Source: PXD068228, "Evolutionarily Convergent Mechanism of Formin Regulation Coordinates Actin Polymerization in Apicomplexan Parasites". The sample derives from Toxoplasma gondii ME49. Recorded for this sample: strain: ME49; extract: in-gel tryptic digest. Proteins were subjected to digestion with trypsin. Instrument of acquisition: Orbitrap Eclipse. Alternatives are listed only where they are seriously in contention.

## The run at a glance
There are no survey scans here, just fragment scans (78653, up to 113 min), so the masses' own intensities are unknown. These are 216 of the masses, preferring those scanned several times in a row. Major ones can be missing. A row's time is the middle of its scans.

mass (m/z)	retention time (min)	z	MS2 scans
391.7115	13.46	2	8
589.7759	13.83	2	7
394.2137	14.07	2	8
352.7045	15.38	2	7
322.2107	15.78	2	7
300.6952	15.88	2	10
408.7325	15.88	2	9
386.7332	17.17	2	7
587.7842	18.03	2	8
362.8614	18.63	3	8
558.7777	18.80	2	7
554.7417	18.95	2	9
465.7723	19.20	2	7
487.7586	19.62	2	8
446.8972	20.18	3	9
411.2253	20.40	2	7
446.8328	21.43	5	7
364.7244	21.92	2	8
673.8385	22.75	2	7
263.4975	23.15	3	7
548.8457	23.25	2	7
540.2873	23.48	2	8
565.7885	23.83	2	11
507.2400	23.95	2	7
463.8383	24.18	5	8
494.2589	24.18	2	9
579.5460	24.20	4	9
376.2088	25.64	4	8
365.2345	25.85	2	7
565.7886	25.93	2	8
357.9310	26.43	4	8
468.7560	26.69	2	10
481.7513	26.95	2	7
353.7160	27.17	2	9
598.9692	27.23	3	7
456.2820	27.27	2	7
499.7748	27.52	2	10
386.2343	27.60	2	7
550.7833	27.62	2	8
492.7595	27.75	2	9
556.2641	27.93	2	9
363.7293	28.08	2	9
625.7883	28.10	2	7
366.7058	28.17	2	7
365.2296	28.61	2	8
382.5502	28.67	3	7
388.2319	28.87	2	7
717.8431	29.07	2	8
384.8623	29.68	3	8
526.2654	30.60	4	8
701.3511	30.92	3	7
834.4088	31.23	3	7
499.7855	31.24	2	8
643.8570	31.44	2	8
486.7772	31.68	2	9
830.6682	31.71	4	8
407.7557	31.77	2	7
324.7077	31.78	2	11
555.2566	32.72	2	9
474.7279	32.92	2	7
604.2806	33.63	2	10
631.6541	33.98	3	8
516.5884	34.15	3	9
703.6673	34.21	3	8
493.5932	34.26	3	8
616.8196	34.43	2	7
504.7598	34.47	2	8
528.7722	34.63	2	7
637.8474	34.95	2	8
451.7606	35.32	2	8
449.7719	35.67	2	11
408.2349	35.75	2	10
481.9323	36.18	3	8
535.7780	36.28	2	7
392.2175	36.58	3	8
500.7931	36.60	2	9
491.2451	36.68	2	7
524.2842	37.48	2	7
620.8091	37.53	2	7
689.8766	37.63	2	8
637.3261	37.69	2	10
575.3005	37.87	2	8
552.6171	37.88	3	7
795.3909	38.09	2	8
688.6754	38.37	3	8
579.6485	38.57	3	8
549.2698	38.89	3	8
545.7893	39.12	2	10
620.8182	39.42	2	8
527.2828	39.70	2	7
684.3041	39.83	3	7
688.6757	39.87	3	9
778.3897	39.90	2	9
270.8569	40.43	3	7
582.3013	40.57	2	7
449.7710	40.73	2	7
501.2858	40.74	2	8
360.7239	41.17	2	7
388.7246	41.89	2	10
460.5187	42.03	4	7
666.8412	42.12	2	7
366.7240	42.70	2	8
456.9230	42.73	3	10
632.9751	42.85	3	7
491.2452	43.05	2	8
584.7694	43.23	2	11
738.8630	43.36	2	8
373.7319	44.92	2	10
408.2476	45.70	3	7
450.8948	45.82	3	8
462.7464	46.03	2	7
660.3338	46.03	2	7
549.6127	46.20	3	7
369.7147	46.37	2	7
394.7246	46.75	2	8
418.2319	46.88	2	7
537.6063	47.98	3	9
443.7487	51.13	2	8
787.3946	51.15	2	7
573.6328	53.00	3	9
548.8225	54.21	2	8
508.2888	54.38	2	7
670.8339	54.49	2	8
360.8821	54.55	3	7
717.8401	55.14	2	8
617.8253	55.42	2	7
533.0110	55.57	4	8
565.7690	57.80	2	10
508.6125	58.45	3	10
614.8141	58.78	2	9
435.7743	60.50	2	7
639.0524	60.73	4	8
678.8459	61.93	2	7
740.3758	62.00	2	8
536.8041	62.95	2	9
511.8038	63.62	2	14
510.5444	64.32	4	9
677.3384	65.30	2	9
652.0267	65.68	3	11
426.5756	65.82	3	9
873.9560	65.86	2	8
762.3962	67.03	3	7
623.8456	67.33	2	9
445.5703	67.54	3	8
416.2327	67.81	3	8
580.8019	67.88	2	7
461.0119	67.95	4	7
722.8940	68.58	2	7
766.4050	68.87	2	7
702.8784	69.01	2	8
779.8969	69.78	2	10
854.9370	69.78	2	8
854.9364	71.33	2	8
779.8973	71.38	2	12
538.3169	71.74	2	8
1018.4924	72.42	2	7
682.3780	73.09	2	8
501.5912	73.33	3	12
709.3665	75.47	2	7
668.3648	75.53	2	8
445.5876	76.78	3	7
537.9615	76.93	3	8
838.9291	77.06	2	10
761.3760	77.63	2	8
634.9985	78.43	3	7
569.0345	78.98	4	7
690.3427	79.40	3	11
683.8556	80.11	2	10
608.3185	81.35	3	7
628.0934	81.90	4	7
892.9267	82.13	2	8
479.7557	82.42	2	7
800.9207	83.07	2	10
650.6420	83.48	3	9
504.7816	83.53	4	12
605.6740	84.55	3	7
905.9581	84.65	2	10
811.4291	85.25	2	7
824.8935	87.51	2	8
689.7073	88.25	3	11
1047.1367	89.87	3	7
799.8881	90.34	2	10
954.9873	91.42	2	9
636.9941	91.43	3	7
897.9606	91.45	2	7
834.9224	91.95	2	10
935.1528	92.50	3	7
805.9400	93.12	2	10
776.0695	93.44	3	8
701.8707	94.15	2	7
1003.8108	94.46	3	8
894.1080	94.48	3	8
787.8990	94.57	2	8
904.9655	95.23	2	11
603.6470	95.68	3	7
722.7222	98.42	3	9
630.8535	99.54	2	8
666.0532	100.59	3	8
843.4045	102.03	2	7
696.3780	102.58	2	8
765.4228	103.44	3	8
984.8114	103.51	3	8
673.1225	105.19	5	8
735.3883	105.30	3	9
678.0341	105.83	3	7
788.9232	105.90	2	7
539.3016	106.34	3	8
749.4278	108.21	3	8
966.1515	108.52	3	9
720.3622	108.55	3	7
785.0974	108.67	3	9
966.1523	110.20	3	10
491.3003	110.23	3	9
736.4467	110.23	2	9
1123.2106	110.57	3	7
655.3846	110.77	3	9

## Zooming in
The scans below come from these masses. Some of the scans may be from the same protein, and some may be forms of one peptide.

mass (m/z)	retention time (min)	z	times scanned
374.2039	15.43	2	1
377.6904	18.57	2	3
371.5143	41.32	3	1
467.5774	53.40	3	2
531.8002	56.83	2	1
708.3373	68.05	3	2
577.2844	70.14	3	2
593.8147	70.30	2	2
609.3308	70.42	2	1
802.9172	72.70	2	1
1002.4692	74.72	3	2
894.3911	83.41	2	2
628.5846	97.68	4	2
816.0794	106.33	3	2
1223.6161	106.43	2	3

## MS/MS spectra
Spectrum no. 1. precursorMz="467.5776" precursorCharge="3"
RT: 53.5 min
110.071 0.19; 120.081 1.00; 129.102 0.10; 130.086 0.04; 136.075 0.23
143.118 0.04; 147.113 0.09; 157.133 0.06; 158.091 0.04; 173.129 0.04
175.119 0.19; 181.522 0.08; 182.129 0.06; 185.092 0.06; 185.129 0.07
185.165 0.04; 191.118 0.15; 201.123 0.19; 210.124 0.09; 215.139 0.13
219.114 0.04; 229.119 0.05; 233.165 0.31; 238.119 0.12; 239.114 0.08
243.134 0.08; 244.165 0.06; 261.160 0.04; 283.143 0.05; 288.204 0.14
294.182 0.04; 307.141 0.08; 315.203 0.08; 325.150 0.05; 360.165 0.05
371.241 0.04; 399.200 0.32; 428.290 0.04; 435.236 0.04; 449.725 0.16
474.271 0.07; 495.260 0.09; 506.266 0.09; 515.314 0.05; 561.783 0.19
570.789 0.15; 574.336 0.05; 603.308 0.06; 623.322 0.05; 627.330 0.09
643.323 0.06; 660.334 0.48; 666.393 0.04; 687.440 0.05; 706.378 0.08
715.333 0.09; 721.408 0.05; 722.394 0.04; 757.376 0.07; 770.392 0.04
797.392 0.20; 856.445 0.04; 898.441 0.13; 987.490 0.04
Peak identities:
y1 175.12
y2 288.20
y4 474.27
y5 603.31
y6 660.33
y7 797.39
y7(2+) 399.20
y8 898.44
y8(2+) 449.73
y9(2+) 506.27
y10(2+) 570.79
y11(2+) 627.33
b2 261.16
y1-NH3 158.09
y10-H2O(2+) 561.78
a2 233.17
internal LT 215.14
internal TH 239.11
internal LE 243.13
immonium H 110.07
immonium F 120.08
Putative IDs:
1) FLELTHGEGELR [99%]
From: Protoheme ferro-lyase, putative (TGME49_258650, S8GLF8)

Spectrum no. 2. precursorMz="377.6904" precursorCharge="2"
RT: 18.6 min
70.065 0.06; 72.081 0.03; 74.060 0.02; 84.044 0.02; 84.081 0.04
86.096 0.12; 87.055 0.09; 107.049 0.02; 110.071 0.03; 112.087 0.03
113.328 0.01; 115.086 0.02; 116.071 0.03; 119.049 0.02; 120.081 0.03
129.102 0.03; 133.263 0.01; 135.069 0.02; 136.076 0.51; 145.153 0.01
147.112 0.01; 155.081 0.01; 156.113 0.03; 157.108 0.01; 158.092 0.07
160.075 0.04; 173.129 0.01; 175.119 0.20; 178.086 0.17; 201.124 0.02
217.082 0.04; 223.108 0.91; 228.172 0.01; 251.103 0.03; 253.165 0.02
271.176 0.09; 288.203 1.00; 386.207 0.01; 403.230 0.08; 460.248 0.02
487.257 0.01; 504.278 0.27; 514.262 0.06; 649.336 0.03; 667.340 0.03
Peak identities:
y1 147.11
y5 504.28
y6 667.34
b2 251.10
y1-H2O 129.10
y5-NH3 487.26
y6-H2O 649.34
a2 223.11
immonium Q-NH3 84.04
immonium K-NH3 84.08
immonium Y 136.08
Putative IDs:
1) SYASAQK [80%]
2) another sequence or form [20%]
From: Protoheme ferro-lyase, putative (TGME49_258650, S8GLF8), if the peptide is right

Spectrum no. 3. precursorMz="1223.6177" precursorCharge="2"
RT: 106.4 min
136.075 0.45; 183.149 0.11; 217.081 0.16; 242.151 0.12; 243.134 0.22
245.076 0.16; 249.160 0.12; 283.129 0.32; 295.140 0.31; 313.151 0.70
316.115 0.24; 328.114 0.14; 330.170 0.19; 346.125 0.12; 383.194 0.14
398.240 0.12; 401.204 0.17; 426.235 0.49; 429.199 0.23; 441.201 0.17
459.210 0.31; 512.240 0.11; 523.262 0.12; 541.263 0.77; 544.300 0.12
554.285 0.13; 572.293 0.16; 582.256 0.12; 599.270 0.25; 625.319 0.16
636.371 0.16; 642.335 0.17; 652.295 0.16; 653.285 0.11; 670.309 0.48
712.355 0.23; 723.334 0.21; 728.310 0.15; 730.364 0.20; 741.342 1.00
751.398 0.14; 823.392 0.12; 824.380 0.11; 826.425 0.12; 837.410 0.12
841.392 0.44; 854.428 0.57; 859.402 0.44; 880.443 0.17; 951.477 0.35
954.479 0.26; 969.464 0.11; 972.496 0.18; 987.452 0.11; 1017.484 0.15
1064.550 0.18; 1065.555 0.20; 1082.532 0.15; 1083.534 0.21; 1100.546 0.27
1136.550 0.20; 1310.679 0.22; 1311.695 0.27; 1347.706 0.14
Peak identities:
y2 283.13
y10 1136.55
b2 243.13
b3 330.17
b4 459.21
b5 572.29
b7 730.36
b8 859.40
b9 972.50
b10 1100.55
b12 1310.68
b4-H2O 441.20
b5-H2O 554.29
b7-H2O 712.36
b8-H2O 841.39
b9-H2O 954.48
b10-H2O 1082.53
b10-NH3 1083.53
a5 544.30
internal PSQ-H2O 295.14
internal PSQ 313.15
internal DEA 316.12
internal ESE-H2O 328.11
internal ESE 346.13
internal ELGT 401.20
internal IPSQ 426.24
internal IDEA 429.20
internal PSQID 541.26
internal PIPSQI 636.37
internal PSQIDE 670.31
immonium Y 136.08
Putative IDs:
1) IESELGTEIQPIPSQIDEAIYT [90%]
From: RNA helicase (DDX6, A0A125YUU4)

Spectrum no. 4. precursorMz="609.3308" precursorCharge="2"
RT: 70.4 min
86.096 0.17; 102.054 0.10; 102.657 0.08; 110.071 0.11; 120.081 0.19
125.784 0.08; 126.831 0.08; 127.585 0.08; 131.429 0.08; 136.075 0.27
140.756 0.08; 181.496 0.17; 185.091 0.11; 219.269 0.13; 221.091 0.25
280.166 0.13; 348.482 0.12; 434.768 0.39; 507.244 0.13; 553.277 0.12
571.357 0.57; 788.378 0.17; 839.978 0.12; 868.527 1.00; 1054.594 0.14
Peak identities:
y5 571.36
y8 868.53
y8(2+) 434.77
y10 1054.59
b2 221.09
internal PS 185.09
immonium L/I 86.10
immonium E 102.05
immonium Y 136.08
Putative IDs:
1) YGEPSLPSVLR [90%]
From: Protoheme ferro-lyase, putative (TGME49_258650, S8GLF8)

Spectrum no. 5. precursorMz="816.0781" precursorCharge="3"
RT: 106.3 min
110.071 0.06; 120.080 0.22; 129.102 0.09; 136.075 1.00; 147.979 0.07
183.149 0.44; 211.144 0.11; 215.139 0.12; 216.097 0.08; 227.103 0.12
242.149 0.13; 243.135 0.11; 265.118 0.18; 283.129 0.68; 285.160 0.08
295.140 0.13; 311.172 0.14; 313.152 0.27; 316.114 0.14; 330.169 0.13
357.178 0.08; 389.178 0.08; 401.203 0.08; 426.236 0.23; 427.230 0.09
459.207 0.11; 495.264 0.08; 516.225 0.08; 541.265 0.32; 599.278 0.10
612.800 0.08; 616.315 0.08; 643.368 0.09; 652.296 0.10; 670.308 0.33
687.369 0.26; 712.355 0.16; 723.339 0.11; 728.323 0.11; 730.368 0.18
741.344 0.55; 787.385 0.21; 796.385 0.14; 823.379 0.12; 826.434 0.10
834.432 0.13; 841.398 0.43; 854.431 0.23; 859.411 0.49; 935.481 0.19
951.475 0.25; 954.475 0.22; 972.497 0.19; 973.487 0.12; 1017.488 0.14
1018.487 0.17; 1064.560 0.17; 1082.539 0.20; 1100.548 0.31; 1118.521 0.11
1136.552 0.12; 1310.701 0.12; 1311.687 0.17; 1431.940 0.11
The same neutral mass as scan 3, at another charge and at about the same time. The peaks in common include that scan's b4, b7, b8, b9, b10, b12, y2 and y10.
Peak identities:
y2 283.13
y10 1136.55
b2 243.14
b3 330.17
b4 459.21
b7 730.37
b8 859.41
b9 972.50
b10 1100.55
b12 1310.70
y2-H2O 265.12
y10-H2O 1118.52
b7-H2O 712.36
b8-H2O 841.40
b9-H2O 954.48
b10-H2O 1082.54
a2 215.14
internal PI-CO 183.15
internal PI 211.14
internal SQ 216.10
internal IQ 242.15
internal PSQ-H2O 295.14
internal PSQ 313.15
internal DEA 316.11
internal QID 357.18
internal ELGT 401.20
internal IPSQ 426.24
internal PSQID 541.27
internal PSQIDE 670.31
immonium Y 136.08
Putative IDs:
1) IESELGTEIQPIPSQIDEAIYT [90%]
From: RNA helicase (DDX6, A0A125YUU4)

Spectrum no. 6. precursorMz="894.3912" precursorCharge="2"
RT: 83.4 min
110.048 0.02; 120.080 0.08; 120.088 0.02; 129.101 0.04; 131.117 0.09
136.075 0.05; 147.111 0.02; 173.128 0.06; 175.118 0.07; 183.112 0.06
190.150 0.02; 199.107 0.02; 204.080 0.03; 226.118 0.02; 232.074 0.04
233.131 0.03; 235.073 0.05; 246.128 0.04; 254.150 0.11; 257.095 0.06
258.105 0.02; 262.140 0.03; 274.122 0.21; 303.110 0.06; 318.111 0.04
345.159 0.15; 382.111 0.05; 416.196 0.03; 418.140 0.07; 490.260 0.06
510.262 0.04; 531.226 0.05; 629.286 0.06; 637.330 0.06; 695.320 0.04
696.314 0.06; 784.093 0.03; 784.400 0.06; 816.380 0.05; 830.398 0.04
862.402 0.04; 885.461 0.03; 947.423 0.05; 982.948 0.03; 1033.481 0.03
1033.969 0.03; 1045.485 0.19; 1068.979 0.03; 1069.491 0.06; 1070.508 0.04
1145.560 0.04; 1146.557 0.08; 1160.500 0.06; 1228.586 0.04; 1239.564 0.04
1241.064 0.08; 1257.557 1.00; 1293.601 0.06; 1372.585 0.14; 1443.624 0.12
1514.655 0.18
Peak identities:
y1 175.12
y4 490.26
y5 637.33
y6 784.40
y8 1045.49
y9 1160.50
y10 1257.56
y10(2+) 629.29
y11 1372.59
y12 1443.62
y13 1514.66
b2 274.12
b3 345.16
b4 416.20
b5 531.23
a2 246.13
internal C(+57.02)A-CO 204.08
internal C(+57.02)A 232.07
internal C(+57.02)AA 303.11
internal C(+57.02)AAD 418.14
immonium F 120.08
Putative IDs:
1) LC(+57.02)AADPDC(+57.02)TFFSLDR [99%]
From: Thrombospondin type 1 domain-containing protein (TGME49_209060, S8GKK0)

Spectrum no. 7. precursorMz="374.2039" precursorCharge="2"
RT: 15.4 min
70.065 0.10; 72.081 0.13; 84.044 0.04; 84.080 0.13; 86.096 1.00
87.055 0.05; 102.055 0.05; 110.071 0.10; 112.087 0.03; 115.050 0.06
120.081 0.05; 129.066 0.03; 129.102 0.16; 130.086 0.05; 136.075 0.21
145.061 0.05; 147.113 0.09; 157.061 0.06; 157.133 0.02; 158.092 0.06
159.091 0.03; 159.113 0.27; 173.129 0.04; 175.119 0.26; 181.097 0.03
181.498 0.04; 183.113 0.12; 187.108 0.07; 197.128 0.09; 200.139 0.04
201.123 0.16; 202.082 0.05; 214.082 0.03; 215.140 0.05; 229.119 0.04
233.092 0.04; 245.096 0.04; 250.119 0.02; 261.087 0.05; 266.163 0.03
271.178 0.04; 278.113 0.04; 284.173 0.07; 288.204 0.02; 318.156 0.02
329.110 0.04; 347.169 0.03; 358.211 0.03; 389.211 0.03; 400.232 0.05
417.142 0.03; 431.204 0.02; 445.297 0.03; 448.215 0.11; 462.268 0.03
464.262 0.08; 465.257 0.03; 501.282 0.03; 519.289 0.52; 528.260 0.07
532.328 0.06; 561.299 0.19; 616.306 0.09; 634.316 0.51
Peak identities:
y1 175.12
y3 347.17
y4 448.22
y5 561.30
b2 187.11
y1-NH3 158.09
a2 159.11
immonium V 72.08
immonium L/I 86.10
immonium R-NH3 112.09
Putative IDs:
1) SVLTGDR [40%]
2) LDGSISR [20%]
3) another sequence or form [40%]
From: Thrombospondin type 1 domain-containing protein (TGME49_209060, S8GKK0), if the peptide is right

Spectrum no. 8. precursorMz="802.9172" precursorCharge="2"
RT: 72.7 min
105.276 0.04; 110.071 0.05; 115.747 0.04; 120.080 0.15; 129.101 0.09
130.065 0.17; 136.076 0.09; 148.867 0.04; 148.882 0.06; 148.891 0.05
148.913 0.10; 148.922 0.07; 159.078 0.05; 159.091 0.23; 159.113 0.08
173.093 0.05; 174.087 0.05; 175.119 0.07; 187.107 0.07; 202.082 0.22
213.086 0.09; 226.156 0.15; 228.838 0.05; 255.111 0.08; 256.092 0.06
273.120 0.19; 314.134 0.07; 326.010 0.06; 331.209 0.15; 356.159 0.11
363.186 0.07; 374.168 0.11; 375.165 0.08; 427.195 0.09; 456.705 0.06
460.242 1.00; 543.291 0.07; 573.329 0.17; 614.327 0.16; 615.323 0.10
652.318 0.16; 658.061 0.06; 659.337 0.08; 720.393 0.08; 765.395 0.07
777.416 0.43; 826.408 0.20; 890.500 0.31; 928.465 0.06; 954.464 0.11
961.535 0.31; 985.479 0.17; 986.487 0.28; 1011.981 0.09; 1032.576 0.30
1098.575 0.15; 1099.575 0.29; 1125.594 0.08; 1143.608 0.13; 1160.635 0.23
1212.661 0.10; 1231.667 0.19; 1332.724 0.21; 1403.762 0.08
Peak identities:
y3 363.19
y4 460.24
y5 573.33
y6 720.39
y7 777.42
y8 890.50
y9 961.54
y10 1032.58
y11 1160.64
y12 1231.67
y13 1332.72
y14 1403.76
b2 202.08
b3 273.12
b4 374.17
y1-H2O 129.10
y11-NH3 1143.61
b3-H2O 255.11
b3-NH3 256.09
b4-H2O 356.16
b5-H2O 427.20
a2 174.09
internal SA 159.08
internal AT 173.09
internal PSE 314.13
immonium F 120.08
Putative IDs:
1) NSATAQAALGFLPSEK [99%]
From: Thrombospondin type 1 domain-containing protein (TGME49_209060, S8GKK0)

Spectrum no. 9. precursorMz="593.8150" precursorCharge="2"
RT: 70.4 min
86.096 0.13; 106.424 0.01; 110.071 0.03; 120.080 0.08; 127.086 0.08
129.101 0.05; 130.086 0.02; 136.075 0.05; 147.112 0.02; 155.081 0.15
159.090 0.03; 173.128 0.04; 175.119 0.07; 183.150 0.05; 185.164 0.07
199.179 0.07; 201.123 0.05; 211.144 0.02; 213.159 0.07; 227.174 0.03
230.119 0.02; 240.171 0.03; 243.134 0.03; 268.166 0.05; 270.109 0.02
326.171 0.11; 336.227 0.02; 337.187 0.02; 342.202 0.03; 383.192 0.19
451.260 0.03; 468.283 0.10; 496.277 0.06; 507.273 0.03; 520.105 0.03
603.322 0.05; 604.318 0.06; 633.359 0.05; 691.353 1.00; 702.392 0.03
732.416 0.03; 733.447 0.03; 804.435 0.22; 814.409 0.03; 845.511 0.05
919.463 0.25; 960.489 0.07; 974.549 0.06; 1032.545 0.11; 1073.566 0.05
Peak identities:
y1 175.12
y6 691.35
y7 804.44
y8 919.46
y9 1032.55
b2 155.08
b3 268.17
b4 383.19
b5 496.28
a2 127.09
a3 240.17
a5 468.28
internal PL-CO 183.15
internal PL 211.14
internal PLD 326.17
internal LDL 342.20
immonium L/I 86.10
immonium F 120.08
Putative IDs:
1) GPLDLPSGFQR [99%]
From: Thrombospondin type 1 domain-containing protein (TGME49_209060, S8GKK0)

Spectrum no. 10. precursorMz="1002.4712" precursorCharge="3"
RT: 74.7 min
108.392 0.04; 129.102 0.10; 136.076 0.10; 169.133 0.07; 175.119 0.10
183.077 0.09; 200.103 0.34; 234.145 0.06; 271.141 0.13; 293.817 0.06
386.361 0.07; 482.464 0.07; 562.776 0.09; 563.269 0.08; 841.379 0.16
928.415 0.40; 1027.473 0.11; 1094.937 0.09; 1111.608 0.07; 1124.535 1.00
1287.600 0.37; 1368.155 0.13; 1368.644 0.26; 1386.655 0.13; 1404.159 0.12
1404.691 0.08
Peak identities:
y1 175.12
y9 841.38
y10 928.42
y11 1027.47
y12 1124.54
y12(2+) 562.78
y13 1287.60
y14 1386.66
y26(2+) 1368.16
b2 200.10
b3 271.14
y14-H2O 1368.64
b2-NH3 183.08
immonium Y 136.08
Putative IDs:
1) AQAPFSSLETEDKNTVYPVSGSSGFGSSR [90%]
From: Protoheme ferro-lyase, putative (TGME49_258650, S8GLF8)

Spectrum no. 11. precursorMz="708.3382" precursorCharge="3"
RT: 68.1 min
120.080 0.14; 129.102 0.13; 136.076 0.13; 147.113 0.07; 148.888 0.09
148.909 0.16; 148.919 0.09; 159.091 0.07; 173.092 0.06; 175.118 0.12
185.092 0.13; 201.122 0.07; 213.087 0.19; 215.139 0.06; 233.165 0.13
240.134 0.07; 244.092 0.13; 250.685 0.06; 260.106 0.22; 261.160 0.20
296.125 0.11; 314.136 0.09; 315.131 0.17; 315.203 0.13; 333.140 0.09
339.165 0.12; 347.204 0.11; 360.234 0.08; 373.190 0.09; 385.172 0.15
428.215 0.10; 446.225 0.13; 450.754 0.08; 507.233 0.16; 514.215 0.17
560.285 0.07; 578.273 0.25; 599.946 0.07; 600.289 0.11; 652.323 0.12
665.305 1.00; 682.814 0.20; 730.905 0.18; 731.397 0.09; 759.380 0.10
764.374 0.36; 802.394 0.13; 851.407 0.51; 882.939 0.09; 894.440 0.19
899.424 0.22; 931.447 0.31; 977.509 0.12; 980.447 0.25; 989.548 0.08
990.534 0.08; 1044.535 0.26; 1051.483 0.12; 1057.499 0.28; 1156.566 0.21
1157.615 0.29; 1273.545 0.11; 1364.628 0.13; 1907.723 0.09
Peak identities:
y1 175.12
y3 347.20
y4 507.23
y5 578.27
y6 665.31
y7 764.37
y8 851.41
y9 980.45
y10 1051.48
y13 1364.63
y13(2+) 682.81
y18(2+) 931.45
b4 333.14
b5 446.23
b8 759.38
b3-H2O 244.09
b4-H2O 315.13
b5-H2O 428.22
a8 731.40
internal AT 173.09
internal PS 185.09
internal PSE-H2O 296.13
internal PSE 314.14
internal EAPS 385.17
internal PSEAE 514.22
Putative IDs:
1) SSSALLEAPSEAESVSAC(+57.02)ATR [99%]
From: Thrombospondin type 1 domain-containing protein (TGME49_209060, S8GKK0)

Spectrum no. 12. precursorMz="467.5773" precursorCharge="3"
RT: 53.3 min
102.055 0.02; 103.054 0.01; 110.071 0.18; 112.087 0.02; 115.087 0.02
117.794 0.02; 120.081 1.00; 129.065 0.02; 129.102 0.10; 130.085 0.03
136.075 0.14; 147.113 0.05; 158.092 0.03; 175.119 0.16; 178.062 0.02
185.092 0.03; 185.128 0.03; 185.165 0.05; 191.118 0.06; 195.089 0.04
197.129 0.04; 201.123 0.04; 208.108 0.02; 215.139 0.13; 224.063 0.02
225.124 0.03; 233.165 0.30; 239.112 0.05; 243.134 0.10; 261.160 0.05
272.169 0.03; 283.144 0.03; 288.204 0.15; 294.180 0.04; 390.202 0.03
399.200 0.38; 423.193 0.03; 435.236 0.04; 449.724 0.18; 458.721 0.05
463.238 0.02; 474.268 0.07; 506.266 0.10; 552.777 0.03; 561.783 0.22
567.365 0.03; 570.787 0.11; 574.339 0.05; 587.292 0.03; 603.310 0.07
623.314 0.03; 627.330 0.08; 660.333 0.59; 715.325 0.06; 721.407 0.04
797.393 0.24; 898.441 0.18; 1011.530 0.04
Same precursor as scan 1 and at about the same time. Recurring here: scan 1's y6, y7, y7(2+), y8, y8(2+), y9(2+), y10(2+) and y11(2+).
Peak identities:
y1 175.12
y2 288.20
y4 474.27
y5 603.31
y6 660.33
y7 797.39
y7(2+) 399.20
y8 898.44
y8(2+) 449.72
y9 1011.53
y9(2+) 506.27
y10(2+) 570.79
y11(2+) 627.33
b2 261.16
b3 390.20
y1-NH3 158.09
y10-H2O(2+) 561.78
a2 233.17
internal HG 195.09
internal LT-H2O 197.13
internal LT 215.14
internal LE-H2O 225.12
internal LE 243.13
immonium E 102.06
immonium H 110.07
immonium R-NH3 112.09
immonium F 120.08
Putative IDs:
1) FLELTHGEGELR [99%]
From: Protoheme ferro-lyase, putative (TGME49_258650, S8GLF8)

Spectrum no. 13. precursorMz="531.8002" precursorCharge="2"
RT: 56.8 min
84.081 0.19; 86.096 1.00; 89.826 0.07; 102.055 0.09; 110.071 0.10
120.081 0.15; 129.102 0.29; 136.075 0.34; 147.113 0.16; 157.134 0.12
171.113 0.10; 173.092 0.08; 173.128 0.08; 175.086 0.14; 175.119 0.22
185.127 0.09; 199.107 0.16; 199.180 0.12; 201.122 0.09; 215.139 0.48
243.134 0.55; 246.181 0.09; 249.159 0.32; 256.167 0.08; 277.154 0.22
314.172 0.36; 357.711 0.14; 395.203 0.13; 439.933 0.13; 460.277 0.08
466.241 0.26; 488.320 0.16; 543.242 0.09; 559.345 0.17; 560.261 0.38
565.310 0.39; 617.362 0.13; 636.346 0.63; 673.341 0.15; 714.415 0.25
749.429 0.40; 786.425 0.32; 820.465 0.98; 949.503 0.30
Peak identities:
y1 175.12
y3 395.20
y4 466.24
y5 565.31
y6 636.35
y7 749.43
y8 820.47
y9 949.50
b2 243.13
b3 314.17
a2 215.14
internal AL-CO 157.13
internal AV 171.11
internal AL 185.13
internal ALA 256.17
immonium L/I 86.10
immonium E 102.06
immonium Y 136.08
Putative IDs:
1) LEALAVAGYR [99%]
From: Protoheme ferro-lyase, putative (TGME49_258650, S8GLF8)

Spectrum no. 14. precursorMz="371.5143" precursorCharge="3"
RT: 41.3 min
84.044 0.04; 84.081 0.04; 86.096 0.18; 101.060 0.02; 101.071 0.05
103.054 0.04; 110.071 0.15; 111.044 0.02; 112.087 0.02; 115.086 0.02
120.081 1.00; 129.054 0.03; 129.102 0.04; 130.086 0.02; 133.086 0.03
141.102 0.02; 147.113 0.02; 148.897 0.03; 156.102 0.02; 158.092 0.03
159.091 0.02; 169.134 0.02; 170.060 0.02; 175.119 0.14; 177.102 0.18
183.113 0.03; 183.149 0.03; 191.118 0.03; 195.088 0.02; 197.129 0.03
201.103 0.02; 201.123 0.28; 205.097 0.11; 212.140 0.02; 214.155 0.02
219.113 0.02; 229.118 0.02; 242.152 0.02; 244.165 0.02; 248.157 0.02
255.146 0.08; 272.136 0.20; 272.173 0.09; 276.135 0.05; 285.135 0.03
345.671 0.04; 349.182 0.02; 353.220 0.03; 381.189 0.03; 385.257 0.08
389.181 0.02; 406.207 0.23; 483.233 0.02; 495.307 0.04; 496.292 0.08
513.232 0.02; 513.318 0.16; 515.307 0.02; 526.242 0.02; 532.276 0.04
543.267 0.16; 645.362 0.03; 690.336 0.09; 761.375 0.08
Peak identities:
y1 175.12
y3 349.18
y4 406.21
y5 543.27
y5(2+) 272.14
y6 690.34
y6(2+) 345.67
y7 761.38
y7(2+) 381.19
y9(2+) 483.23
b2 205.10
y1-NH3 158.09
y4-NH3 389.18
y5-NH3 526.24
a2 177.10
internal FA-CO 191.12
internal HG 195.09
internal FA 219.11
internal GFA 276.14
internal FH 285.14
immonium H 110.07
immonium R-NH3 112.09
immonium F 120.08
Putative IDs:
1) FGFAFHGSSR [99%]
From: Thrombospondin type 1 domain-containing protein (TGME49_209060, S8GKK0)

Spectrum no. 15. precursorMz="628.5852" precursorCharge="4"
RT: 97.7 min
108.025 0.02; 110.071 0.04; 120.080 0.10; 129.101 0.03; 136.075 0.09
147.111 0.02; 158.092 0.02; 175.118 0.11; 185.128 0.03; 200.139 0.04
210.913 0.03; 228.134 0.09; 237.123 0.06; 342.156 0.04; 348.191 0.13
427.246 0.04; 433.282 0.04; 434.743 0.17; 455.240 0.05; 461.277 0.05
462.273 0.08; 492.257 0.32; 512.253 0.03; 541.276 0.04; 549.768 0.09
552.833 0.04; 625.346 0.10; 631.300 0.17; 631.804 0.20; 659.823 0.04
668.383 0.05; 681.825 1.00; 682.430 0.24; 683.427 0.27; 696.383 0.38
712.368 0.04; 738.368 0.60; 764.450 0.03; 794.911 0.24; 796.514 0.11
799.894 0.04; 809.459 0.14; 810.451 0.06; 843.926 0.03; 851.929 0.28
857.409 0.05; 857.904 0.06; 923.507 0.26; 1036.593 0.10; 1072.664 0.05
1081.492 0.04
Peak identities:
y1 175.12
y6(2+) 434.74
y7(2+) 492.26
y8(2+) 549.77
y9(2+) 631.30
y10(2+) 681.83
y11(2+) 738.37
y12(2+) 794.91
y13(2+) 851.93
b3 342.16
b4 455.24
b6 625.35
b7 696.38
b8 809.46
b9 923.51
b10 1036.59
y1-NH3 158.09
a4 427.25
a7 668.38
internal LA 185.13
internal IN-CO 200.14
internal IN 228.13
immonium H 110.07
immonium F 120.08
immonium Y 136.08
y9(2+) iso1 631.80
Putative IDs:
1) FGHLGLAINLITYDDRFNLYR [99%]
From: RNA helicase (DDX6, A0A125YUU4)

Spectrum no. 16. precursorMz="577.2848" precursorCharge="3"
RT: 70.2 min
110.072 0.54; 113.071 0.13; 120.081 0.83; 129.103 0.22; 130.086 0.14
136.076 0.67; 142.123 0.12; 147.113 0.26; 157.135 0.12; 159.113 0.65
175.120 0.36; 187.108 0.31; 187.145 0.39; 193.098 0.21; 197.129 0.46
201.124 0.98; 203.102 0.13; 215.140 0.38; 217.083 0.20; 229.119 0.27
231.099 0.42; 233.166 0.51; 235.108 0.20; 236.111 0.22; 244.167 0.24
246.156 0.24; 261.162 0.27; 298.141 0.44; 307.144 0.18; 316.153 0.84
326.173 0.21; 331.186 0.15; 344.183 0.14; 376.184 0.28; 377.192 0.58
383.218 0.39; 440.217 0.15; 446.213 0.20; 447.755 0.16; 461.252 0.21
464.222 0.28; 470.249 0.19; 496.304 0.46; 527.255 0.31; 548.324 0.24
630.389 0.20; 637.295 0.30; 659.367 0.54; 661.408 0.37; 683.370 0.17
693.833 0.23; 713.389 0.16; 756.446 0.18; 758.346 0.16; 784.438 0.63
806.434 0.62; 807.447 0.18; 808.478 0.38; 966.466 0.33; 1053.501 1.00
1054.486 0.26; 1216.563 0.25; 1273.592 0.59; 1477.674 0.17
Peak identities:
y1 175.12
y2 246.16
y3 383.22
y4 496.30
y5 659.37
y6 806.43
y7 966.47
y8 1053.50
y8(2+) 527.26
y9 1216.56
y10 1273.59
y10(2+) 637.30
y11(2+) 693.83
b2 215.14
b3 344.18
b2-H2O 197.13
b3-H2O 326.17
a2 187.15
internal TE-CO 203.10
internal TE 231.10
immonium H 110.07
immonium F 120.08
immonium Y 136.08
Putative IDs:
1) ITELGYSC(+57.02)FYIHAR [99%]
From: RNA helicase (DDX6, A0A125YUU4)

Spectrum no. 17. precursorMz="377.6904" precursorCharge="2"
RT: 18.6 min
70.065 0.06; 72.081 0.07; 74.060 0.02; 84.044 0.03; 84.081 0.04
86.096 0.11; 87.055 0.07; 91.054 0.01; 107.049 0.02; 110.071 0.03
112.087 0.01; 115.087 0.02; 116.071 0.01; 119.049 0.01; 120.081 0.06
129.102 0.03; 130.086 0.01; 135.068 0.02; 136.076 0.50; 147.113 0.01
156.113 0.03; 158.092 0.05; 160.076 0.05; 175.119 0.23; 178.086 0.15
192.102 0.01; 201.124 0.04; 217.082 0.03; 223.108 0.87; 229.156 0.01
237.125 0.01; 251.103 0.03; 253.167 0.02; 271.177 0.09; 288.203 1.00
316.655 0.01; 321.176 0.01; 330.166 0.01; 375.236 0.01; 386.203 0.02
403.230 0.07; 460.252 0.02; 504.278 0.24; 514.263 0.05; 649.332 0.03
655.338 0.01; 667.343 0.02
Peak identities:
y1 147.11
y5 504.28
y6 667.34
b2 251.10
y1-H2O 129.10
y1-NH3 130.09
y6-H2O 649.33
a2 223.11
immonium Q-NH3 84.04
immonium K-NH3 84.08
immonium Y 136.08
Putative IDs:
1) SYASAQK [80%]
2) another sequence or form [20%]
From: Protoheme ferro-lyase, putative (TGME49_258650, S8GLF8), if the peptide is right

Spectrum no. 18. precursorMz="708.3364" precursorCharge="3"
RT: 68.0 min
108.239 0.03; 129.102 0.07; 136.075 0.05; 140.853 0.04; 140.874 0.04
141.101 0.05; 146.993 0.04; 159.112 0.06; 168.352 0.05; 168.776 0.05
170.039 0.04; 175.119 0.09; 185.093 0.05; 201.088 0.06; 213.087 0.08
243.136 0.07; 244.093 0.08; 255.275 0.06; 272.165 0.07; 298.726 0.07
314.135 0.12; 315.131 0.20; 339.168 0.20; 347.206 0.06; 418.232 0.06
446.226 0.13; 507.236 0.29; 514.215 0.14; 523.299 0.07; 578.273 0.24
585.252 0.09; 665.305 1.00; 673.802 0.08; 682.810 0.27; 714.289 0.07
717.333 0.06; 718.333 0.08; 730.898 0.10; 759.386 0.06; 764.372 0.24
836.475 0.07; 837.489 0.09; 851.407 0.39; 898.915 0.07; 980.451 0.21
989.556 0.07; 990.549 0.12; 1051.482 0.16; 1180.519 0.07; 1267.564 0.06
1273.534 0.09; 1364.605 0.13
The same precursor as scan 11 and at about the same time. Shared peaks include scan 11's y5, y6, y7, y8, y9, y10, y13 and y13(2+).
Peak identities:
y1 175.12
y3 347.21
y4 507.24
y5 578.27
y6 665.31
y7 764.37
y8 851.41
y9 980.45
y10 1051.48
y11 1180.52
y12 1267.56
y13 1364.61
y13(2+) 682.81
y14(2+) 718.33
b5 446.23
b8 759.39
y13-H2O(2+) 673.80
b3-H2O 244.09
b4-H2O 315.13
a5 418.23
internal PS 185.09
internal EA 201.09
internal LE 243.14
internal PSE 314.14
internal PSEAE 514.22
Putative IDs:
1) SSSALLEAPSEAESVSAC(+57.02)ATR [99%]
From: Thrombospondin type 1 domain-containing protein (TGME49_209060, S8GKK0)

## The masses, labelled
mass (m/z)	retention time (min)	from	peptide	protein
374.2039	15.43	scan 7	SVLTGDR (only a guess)	Thrombospondin type 1 domain-containing protein (S8GKK0), if the peptide is right
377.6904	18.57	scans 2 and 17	SYASAQK (uncertain)	Protoheme ferro-lyase, putative (S8GLF8), if the peptide is right
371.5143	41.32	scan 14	FGFAFHGSSR	Thrombospondin type 1 domain-containing protein (S8GKK0)
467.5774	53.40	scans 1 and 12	FLELTHGEGELR	Protoheme ferro-lyase, putative (S8GLF8)
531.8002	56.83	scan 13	LEALAVAGYR	Protoheme ferro-lyase, putative (S8GLF8)
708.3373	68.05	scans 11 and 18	SSSALLEAPSEAESVSAC(+57.02)ATR	Thrombospondin type 1 domain-containing protein (S8GKK0)
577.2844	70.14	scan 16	ITELGYSC(+57.02)FYIHAR	DDX6
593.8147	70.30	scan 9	GPLDLPSGFQR	Thrombospondin type 1 domain-containing protein (S8GKK0)
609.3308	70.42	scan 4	YGEPSLPSVLR	Protoheme ferro-lyase, putative (S8GLF8)
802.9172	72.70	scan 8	NSATAQAALGFLPSEK	Thrombospondin type 1 domain-containing protein (S8GKK0)
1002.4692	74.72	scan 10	AQAPFSSLETEDKNTVYPVSGSSGFGSSR	Protoheme ferro-lyase, putative (S8GLF8)
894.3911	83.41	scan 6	LC(+57.02)AADPDC(+57.02)TFFSLDR	Thrombospondin type 1 domain-containing protein (S8GKK0)
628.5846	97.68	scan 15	FGHLGLAINLITYDDRFNLYR	DDX6
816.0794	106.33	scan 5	IESELGTEIQPIPSQIDEAIYT	DDX6
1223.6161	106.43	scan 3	IESELGTEIQPIPSQIDEAIYT	DDX6

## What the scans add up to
- Scans 1, 4, 10, 12 and 13: 4 peptides of Protoheme ferro-lyase, putative (TGME49_258650, S8GLF8). These scans cover residues 473-501, 662-672, 826-835 and 863-874 of its 913 residues. Scans 2 and 17 may belong here too.
- Scans 3, 5, 15 and 16: 3 peptides of RNA helicase (DDX6, A0A125YUU4). These scans cover residues 359-372 and 433-475 of its 475 residues.
- Scans 6, 8, 9, 11, 14 and 18: 5 peptides of Thrombospondin type 1 domain-containing protein (TGME49_209060, S8GKK0). These scans cover residues 58-88, 173-183, 251-265 and 717-732 of its 876 residues. Scan 7 may belong here too.